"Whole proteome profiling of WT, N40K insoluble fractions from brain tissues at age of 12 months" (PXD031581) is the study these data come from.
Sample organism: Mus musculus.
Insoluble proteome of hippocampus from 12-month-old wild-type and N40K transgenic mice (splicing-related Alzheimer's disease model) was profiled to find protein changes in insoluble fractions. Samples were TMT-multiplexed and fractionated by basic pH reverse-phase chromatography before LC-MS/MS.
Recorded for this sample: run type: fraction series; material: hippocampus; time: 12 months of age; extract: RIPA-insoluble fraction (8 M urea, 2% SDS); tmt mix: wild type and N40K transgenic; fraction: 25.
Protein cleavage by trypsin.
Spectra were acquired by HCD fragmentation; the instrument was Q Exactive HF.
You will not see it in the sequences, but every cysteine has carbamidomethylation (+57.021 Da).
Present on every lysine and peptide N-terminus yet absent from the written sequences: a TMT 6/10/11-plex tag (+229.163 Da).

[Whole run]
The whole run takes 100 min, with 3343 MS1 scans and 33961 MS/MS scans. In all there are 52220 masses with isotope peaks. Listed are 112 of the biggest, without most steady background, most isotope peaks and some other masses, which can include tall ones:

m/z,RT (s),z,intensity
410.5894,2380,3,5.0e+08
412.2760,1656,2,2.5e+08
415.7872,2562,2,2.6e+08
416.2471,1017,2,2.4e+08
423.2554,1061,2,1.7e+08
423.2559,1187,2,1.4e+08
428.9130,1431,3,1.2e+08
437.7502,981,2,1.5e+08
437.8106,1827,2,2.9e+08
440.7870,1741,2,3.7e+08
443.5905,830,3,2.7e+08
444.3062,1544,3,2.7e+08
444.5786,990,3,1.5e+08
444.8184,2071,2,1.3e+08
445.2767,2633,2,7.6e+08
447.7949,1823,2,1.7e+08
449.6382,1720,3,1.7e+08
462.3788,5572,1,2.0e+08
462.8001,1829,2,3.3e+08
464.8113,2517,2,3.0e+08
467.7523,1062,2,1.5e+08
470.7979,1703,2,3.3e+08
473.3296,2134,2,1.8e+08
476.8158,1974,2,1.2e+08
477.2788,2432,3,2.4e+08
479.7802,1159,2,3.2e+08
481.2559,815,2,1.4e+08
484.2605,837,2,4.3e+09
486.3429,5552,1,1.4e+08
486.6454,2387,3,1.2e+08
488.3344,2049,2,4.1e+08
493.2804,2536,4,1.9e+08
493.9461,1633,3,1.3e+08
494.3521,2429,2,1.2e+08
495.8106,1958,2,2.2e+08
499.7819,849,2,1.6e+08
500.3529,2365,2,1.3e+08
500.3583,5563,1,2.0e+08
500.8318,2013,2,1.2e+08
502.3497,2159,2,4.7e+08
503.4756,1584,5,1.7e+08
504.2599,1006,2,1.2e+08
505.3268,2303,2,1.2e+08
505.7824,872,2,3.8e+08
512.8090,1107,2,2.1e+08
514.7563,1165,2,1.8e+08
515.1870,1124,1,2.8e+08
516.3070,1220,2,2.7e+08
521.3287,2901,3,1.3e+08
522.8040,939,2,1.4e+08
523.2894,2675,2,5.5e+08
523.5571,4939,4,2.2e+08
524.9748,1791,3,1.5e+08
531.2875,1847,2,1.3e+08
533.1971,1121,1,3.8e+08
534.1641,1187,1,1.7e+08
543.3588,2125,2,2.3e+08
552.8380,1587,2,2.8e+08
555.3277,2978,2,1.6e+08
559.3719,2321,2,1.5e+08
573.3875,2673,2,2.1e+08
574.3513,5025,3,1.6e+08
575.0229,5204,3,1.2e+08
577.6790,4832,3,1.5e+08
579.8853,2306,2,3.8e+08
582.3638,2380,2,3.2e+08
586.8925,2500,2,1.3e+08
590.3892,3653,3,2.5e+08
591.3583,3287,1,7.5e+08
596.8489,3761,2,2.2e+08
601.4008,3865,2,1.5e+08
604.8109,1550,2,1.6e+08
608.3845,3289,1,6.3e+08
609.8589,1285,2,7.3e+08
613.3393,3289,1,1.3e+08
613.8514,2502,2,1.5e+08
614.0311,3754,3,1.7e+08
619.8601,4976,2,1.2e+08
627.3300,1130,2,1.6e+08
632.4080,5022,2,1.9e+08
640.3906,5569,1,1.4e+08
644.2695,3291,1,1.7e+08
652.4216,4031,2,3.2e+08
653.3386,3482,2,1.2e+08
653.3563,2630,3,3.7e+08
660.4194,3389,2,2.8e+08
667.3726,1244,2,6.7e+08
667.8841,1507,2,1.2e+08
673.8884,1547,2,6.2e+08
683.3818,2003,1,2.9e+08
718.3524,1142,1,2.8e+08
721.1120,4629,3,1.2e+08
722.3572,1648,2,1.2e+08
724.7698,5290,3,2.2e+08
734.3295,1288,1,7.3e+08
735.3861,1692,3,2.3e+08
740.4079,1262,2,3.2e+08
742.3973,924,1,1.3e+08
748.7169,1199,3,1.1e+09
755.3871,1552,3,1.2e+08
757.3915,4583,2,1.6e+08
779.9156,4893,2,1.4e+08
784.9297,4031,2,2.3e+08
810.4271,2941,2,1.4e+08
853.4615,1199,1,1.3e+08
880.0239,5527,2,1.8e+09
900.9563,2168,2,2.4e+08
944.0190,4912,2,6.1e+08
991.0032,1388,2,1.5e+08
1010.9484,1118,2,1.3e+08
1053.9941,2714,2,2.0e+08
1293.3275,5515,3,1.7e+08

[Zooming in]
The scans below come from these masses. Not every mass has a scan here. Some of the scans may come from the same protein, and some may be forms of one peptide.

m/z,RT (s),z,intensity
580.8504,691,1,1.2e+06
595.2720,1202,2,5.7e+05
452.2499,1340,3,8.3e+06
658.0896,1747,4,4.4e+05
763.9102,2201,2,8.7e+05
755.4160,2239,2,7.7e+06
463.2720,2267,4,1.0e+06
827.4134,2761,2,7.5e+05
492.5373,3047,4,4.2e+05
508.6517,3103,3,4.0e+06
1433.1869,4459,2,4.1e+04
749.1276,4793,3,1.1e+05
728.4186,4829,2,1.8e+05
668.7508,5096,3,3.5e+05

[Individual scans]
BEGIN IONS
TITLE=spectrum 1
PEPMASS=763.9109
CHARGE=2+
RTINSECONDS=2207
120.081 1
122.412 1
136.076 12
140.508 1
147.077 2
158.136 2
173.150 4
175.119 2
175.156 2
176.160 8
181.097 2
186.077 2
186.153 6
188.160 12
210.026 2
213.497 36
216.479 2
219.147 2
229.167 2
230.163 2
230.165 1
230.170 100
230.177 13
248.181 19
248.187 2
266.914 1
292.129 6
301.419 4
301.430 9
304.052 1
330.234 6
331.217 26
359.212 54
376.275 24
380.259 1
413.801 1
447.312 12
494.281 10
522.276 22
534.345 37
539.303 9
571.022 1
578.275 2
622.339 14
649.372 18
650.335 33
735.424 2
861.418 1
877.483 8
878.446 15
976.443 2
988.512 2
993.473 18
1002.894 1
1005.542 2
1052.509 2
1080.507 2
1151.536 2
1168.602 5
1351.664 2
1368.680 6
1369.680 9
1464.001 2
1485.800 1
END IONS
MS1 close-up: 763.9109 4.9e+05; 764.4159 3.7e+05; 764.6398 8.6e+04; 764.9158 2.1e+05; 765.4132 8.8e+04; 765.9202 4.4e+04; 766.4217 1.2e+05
Peptide: EYQLN[Deamidated]DSAK - secure, 98%
Fragment ions: y1 376.275, y2 447.312, y3 534.345, y4 649.372, y6 877.483, y7 1005.542, y8 1168.602, b1 359.212, b2 522.276, b3 650.335, b5 878.446, b6 993.473, b7 1080.507, b8 1151.536, y7-NH3 988.512, b5-NH3 861.418, b6-NH3 976.443, a1 331.217, a2 494.281, a3 622.339, a7 1052.509, int. YQ 292.129, immonium Y 136.076, cleaved tag 230.170

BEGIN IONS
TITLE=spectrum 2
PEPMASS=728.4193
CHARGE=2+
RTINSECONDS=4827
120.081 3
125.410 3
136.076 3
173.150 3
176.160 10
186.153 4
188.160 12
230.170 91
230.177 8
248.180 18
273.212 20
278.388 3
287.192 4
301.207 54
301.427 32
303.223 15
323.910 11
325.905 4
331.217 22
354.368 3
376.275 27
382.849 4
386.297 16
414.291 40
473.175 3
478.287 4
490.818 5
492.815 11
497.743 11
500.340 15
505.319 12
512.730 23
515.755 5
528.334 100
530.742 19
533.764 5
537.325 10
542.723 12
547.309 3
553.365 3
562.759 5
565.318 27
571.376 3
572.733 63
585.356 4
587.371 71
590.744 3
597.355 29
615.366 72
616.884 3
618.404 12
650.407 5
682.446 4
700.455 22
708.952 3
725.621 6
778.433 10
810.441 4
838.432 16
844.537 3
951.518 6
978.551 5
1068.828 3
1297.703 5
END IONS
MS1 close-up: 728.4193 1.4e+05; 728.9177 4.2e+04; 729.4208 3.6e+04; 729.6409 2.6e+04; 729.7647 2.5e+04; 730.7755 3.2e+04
Peptide: TFSICLEK - secure, 99%
Fragment ions: y1 376.275, y2 505.319, y3 618.404, y4 778.433, y6 978.551, b1 331.217, b2 478.287, b3 565.318, b5 838.432, b6 951.518, b3-H2O 547.309, a1 303.223, a3 537.325, a5 810.441, immonium F 120.081, cleaved tag 230.170

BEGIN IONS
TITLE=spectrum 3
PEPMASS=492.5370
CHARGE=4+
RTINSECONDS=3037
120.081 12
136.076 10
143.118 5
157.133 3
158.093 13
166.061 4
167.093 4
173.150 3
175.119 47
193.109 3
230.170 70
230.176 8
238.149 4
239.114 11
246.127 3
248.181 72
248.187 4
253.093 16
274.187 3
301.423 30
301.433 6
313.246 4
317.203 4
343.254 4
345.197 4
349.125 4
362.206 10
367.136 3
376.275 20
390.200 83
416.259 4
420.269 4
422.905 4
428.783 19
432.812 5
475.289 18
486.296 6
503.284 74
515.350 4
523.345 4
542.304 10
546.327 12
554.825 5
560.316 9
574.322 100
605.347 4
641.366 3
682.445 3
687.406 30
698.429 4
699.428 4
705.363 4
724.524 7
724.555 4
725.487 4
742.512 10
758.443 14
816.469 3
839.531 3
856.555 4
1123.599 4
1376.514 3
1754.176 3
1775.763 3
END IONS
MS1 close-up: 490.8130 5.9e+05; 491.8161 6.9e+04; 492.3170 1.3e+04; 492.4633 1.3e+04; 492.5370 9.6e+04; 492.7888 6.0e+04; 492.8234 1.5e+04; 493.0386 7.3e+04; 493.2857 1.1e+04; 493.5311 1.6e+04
Peptide: CLALATHDNPLKR - secure, 99%
Fragment ions: y1 175.119, y4 742.512, y5 856.555, y5++ 428.783, y6++ 486.296, y7++ 554.825, y8++ 605.347, b1 390.200, b2 503.284, b3 574.322, b4 687.406, b5 758.443, y1-NH3 158.093, y2-NH3 515.350, y4-NH3 725.487, y5-NH3 839.531, y5-NH3++ 420.269, a1 362.206, a2 475.289, a3 546.327, int. TH 239.114, int. HD 253.093, int. HDN 367.136, int. NPLK 682.445, cleaved tag 230.170

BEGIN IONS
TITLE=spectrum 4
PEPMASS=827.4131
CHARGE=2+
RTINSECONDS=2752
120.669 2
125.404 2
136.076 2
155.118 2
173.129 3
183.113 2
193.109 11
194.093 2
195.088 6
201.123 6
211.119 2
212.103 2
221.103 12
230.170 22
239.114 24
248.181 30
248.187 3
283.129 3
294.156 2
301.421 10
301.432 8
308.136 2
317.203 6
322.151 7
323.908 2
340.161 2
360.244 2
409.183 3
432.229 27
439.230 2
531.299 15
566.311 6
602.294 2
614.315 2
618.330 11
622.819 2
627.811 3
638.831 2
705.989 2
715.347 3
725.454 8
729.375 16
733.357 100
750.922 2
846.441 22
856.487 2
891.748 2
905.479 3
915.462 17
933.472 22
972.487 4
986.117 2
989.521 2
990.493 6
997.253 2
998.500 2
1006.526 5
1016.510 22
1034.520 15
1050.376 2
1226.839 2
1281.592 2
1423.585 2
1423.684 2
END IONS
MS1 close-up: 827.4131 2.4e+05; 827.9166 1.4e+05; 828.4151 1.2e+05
Peptide: SDVSDISTHTVTY - secure, 99%
Fragment ions: y2 283.129, b1 317.203, b2 432.229, b3 531.299, b4 618.330, b5 733.357, b6 846.441, b7 933.472, b8 1034.520, y5-H2O 602.294, b5-H2O 715.347, b7-H2O 915.462, b8-H2O 1016.510, b10-H2O++ 627.811, a7 905.479, a8 1006.526, int. IS-CO 173.129, int. IS-H2O 183.113, int. IS 201.123, int. TH-CO 211.119, int. TH-H2O 221.103, int. TH 239.114, int. THT-H2O 322.151, int. THT 340.161, int. ISTH 439.230, immonium Y 136.076, cleaved tag 230.170

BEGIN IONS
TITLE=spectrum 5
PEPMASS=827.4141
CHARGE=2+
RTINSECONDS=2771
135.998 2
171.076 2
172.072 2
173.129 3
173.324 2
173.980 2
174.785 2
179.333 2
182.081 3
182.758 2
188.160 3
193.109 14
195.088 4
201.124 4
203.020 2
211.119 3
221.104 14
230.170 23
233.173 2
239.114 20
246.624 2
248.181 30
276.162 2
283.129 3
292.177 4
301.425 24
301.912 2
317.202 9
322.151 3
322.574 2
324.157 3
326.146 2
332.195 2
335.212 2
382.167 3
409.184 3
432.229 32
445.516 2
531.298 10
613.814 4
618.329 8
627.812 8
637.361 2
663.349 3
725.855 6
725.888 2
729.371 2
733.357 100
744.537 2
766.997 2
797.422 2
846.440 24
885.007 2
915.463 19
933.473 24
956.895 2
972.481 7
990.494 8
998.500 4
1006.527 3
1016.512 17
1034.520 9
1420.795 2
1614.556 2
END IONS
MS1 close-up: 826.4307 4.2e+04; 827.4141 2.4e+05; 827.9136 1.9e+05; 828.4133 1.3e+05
Same precursor as scan 4 and at about the same time. The peaks in common include scan 4's b2, b3, b4, b5, b6, b7, b8 and y2.
Peptide: SDVSDISTHTVTY - secure, 99%
Fragment ions: y1 182.081, y2 283.129, b1 317.202, b2 432.229, b3 531.298, b4 618.329, b5 733.357, b6 846.440, b7 933.473, b8 1034.520, b7-H2O 915.463, b8-H2O 1016.512, b10-H2O++ 627.812, a8 1006.527, int. IS-CO 173.129, int. IS 201.124, int. TH-CO 211.119, int. TH-H2O 221.104, int. TH 239.114, int. STH 326.146, cleaved tag 230.170

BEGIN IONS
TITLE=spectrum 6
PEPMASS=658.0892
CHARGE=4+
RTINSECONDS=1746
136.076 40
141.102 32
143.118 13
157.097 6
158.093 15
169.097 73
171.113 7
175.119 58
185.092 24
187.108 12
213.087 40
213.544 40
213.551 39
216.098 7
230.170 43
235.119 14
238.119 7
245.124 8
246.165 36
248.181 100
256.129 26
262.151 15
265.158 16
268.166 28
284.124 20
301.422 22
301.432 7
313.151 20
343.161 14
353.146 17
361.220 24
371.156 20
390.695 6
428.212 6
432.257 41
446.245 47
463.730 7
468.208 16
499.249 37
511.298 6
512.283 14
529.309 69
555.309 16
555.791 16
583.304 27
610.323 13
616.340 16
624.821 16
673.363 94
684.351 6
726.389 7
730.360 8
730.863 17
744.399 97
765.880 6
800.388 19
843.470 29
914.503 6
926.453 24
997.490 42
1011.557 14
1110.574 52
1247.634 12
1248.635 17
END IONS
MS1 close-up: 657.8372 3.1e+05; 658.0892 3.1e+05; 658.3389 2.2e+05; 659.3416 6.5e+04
Peptide: SEHTNGAALHPDASPAVAGSPAVSR isolated at M+1 - secure, 99%
Fragment ions: y1 175.119, y2 262.151, y3 361.220, y4 432.257, y5 529.309, y5++ 265.158, y6 616.340, y7 673.363, y8 744.399, y9 843.470, y10 914.503, y11 1011.557, b2 446.245, b3 583.304, b4 684.351, b6++ 428.212, b7 926.453, b7++ 463.730, b8 997.490, b8++ 499.249, b9 1110.574, b9++ 555.791, b10 1247.634, b12++ 730.360, b13++ 765.880, y1-NH3 158.093, y2-NH3 245.124, y5-H2O 511.298, y5-NH3 512.283, y8-H2O 726.389, b5-H2O++ 390.695, b14-H2O++ 800.388, a3 555.309, int. PA-CO 141.102, int. AV-CO 143.118, int. SP-CO 157.097, int. PA 169.097, int. AV 171.113, int. SP 185.092, int. VS 187.108, int. PD 213.087, int. TN 216.098, int. HP 235.119, int. ASP-H2O 238.119, int. ASP 256.129, int. PAV 268.166, int. PDA 284.124, int. AGSP 313.151, int. PDAS 371.156, int. PDASP 468.208, cleaved tag 230.170, b12++ 13C 730.863, b10 13C 1248.635

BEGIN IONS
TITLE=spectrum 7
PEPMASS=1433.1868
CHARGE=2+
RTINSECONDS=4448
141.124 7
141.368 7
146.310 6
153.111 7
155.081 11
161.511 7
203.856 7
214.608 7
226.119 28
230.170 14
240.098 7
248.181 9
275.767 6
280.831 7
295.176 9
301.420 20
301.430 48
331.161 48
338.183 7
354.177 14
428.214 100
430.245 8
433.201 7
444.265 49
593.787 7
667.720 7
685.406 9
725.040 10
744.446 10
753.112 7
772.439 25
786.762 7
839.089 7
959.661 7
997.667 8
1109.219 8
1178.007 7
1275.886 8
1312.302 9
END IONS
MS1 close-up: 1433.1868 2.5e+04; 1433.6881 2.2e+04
Peptide: VDLAGSPEQEASGLPDPQQQCPPGAS isolated at M+1 - uncertain, 60%
Fragment ions: y4 331.161, y5 428.214, b2 444.265, b5 685.406, b6 772.439, a6 744.446, int. PGA 226.119, int. PQQ 354.177, cleaved tag 230.170

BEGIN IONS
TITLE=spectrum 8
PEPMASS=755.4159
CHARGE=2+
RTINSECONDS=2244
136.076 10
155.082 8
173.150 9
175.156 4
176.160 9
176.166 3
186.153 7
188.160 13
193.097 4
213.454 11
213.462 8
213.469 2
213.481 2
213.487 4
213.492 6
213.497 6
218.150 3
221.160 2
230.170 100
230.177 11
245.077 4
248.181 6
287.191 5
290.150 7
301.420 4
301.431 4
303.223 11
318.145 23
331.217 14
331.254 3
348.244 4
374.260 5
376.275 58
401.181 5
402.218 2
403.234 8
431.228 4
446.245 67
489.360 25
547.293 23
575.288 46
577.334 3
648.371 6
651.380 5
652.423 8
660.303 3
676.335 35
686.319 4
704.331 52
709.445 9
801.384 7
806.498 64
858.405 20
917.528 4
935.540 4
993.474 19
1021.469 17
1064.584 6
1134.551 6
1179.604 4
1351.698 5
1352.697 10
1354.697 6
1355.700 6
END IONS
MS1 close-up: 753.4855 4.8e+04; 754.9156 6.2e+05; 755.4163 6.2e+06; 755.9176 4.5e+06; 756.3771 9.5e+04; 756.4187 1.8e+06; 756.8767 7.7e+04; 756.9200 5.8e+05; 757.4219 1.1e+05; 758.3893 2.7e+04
Peptide: TDEEPGYIK - secure, 99%
Fragment ions: y1 376.275, y2 489.360, y3 652.423, y4 709.445, y5 806.498, y6 935.540, y7 1064.584, y8 1179.604, b1 331.217, b2 446.245, b3 575.288, b4 704.331, b5 801.384, b6 858.405, b7 1021.469, b8 1134.551, y6-H2O 917.528, b4-H2O 686.319, a1 303.223, a3 547.293, a4 676.335, a7 993.474, int. PG 155.082, int. DE 245.077, int. PGY 318.145, int. PGYI 431.228, immonium Y 136.076, cleaved tag 230.170

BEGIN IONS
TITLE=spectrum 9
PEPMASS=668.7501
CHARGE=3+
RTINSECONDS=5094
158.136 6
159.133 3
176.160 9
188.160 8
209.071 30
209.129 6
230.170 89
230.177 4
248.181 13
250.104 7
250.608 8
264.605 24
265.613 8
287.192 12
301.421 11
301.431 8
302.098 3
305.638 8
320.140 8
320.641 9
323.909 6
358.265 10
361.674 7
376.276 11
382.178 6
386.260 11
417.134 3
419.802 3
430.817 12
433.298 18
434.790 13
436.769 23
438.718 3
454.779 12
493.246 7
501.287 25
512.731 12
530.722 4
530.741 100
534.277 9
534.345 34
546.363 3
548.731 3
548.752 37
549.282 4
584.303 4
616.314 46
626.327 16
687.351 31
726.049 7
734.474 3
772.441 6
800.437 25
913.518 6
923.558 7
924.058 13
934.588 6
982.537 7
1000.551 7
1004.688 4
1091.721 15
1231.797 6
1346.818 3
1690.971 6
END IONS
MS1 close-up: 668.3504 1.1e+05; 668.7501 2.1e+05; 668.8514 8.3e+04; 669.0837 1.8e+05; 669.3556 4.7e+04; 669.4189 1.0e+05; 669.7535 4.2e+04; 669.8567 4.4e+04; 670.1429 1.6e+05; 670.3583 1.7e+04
Peptide: GVDDALLSLKTGK - secure, 99%
Fragment ions: y1 376.276, y2 433.298, y3 534.345, y5 1004.688, y6 1091.721, y6++ 546.363, b1 287.192, b2 386.260, b3 501.287, b4 616.314, b5 687.351, b6 800.437, b7 913.518, b8 1000.551, b8-H2O 982.537, a2 358.265, a6 772.441, int. DDA 302.098, cleaved tag 230.170

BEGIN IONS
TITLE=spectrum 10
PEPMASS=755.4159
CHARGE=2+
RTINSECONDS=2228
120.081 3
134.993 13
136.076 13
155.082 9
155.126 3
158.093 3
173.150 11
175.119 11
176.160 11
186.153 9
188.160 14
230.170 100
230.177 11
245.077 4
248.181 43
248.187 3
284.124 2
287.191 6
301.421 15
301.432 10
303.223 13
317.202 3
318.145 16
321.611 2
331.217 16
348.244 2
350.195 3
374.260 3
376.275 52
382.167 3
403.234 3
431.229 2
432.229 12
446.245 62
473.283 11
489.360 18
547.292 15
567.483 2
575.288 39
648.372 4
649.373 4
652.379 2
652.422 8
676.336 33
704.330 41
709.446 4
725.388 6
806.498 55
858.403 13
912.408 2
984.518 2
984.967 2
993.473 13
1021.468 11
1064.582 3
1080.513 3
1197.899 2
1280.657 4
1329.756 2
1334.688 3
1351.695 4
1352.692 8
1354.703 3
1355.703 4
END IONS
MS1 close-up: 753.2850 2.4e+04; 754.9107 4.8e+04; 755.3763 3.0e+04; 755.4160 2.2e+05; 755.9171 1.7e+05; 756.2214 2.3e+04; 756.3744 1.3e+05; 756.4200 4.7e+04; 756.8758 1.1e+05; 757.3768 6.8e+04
Same precursor as scan 8 and at about the same time. Shared peaks include that scan's b6, b7, y1, y2, y3, y4, y5 and y7.
Peptide: TDEEPGYIK - secure, 99%
Fragment ions: y1 376.275, y2 489.360, y3 652.422, y4 709.446, y5 806.498, y7 1064.582, b1 331.217, b2 446.245, b3 575.288, b4 704.330, b6 858.403, b7 1021.468, a1 303.223, a3 547.292, a4 676.336, a7 993.473, int. PG 155.082, int. DE 245.077, int. EPG 284.124, int. PGY 318.145, int. PGYI 431.229, immonium Y 136.076, cleaved tag 230.170

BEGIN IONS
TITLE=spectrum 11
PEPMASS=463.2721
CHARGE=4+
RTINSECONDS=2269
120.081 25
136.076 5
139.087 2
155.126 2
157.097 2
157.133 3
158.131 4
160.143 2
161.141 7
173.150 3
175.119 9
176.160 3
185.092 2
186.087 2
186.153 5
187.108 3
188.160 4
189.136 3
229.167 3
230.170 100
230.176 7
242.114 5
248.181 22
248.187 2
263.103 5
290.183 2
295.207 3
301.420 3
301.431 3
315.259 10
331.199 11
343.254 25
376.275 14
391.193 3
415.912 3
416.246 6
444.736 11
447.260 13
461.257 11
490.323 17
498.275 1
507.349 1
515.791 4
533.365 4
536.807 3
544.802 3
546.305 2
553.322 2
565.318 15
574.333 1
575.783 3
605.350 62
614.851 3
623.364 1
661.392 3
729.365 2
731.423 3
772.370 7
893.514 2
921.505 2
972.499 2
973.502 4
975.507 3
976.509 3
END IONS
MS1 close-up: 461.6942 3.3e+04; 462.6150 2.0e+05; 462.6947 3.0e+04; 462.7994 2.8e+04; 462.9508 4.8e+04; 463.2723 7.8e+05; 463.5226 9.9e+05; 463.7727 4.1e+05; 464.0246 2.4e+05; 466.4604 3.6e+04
Peptide: LFDVGGQRSERK - probable, 90%
Fragment ions: y1 376.275, y9++ 623.364, y9+++ 415.912, b1 343.254, b2 490.323, b3 605.350, y4-NH3 731.423, y7-NH3++ 536.807, y8-NH3++ 565.318, y9-NH3++ 614.851, a1 315.259, immonium F 120.081, cleaved tag 230.170

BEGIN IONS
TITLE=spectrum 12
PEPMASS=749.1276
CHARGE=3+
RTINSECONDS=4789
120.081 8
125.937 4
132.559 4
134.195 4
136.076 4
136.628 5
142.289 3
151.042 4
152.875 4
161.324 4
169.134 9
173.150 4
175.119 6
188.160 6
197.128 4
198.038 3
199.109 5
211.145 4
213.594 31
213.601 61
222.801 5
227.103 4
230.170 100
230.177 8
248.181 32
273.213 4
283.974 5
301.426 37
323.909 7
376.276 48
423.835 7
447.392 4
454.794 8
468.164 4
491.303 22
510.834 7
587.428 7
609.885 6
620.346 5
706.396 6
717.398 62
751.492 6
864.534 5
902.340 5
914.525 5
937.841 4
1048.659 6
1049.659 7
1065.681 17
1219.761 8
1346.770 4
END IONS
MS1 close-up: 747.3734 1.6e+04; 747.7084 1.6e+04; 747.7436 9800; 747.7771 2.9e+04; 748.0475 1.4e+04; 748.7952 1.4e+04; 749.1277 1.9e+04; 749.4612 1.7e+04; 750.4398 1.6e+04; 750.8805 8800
Peptide: no peptide assigned

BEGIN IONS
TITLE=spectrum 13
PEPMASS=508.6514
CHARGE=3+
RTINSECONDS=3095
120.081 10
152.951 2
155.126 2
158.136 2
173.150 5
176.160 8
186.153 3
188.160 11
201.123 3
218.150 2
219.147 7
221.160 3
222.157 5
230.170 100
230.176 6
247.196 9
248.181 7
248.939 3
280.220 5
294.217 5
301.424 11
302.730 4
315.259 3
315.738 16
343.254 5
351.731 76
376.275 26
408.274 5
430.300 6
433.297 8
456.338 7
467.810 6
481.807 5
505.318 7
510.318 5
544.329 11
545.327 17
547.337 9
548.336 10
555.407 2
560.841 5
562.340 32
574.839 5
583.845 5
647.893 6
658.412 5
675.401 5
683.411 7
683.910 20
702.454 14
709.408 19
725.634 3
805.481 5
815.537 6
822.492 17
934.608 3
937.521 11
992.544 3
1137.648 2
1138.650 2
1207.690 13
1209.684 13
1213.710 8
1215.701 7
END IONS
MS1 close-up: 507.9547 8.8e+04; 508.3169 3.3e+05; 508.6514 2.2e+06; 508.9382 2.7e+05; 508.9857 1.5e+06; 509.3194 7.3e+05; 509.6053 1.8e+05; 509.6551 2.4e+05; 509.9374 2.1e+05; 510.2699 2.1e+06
Peptide: KDLFGEK - secure, 99%
Fragment ions: y1 376.275, y2 505.318, y3 562.340, y4 709.408, y5 822.492, y6 937.521, b1++ 294.217, b2 702.454, b2++ 351.731, b3 815.537, b3++ 408.274, b4++ 481.807, b5++ 510.318, b6++ 574.839, y3-H2O 544.329, immonium F 120.081, cleaved tag 230.170

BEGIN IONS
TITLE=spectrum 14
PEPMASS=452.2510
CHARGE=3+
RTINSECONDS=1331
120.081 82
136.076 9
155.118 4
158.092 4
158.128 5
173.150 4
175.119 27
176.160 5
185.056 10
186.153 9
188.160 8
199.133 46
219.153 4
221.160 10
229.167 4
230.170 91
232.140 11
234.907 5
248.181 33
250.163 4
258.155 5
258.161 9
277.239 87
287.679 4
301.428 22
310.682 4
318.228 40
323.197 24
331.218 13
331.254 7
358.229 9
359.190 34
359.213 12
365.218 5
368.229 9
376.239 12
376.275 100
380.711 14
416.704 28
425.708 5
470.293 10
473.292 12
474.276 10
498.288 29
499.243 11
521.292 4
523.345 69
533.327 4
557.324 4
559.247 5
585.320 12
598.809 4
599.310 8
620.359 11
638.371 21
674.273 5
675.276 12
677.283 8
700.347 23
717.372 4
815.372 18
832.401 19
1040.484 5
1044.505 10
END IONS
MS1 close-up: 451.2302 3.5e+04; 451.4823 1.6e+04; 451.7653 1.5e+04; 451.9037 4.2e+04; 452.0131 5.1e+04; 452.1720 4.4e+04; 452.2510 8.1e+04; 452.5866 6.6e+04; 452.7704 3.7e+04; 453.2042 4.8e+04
Peptide: ERSDDFK - probable, 95%
Fragment ions: y1 376.275, y2 523.345, y3 638.371, b1 359.213, b2++ 258.161, b4 717.372, b4++ 359.190, b5 832.401, b5++ 416.704, y3-H2O 620.359, y3-H2O++ 310.682, b2-NH3 498.288, b3-NH3 585.320, b4-NH3 700.347, b5-NH3 815.372, a1 331.218, immonium F 120.081, cleaved tag 230.170

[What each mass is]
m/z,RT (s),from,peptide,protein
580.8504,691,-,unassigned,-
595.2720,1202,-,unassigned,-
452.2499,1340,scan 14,ERSDDFK,Grin2b
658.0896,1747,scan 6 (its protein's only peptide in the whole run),SEHTNGAALHPDASPAVAGSPAVSR isolated at M+1,Jph3 (rests on one peptide)
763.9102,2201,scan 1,EYQLN[Deamidated]DSAK,Gnao1
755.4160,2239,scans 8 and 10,TDEEPGYIK,Grin2b
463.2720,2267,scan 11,LFDVGGQRSERK,Gnao1
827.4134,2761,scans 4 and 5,SDVSDISTHTVTY,Grin2b
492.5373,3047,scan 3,CLALATHDNPLKR,Atp2a2
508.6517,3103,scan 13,KDLFGEK,Gnao1
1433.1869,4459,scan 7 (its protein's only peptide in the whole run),VDLAGSPEQEASGLPDPQQQCPPGAS isolated at M+1 (uncertain),"Gpsm1, if the peptide is right (rests on one peptide)"
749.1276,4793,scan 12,unassigned,-
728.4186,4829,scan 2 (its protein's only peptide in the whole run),TFSICLEK,Doc2b (rests on one peptide)
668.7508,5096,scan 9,GVDDALLSLKTGK,Grin2b

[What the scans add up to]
- Scans 1, 11 and 13: 3 peptides of Guanine nucleotide-binding protein G(o) subunit alpha (Gnao1, P18872). These scans cover residues 146-154, 199-210 and 272-278 of its 354 residues.
- Scans 4, 5, 8, 9, 10 and 14: 4 peptides of Glutamate receptor ionotropic, NMDA 2B (Grin2b, Q01097). These scans cover residues 446-454, 713-725, 1058-1070 and 1157-1163 of its 1482 residues.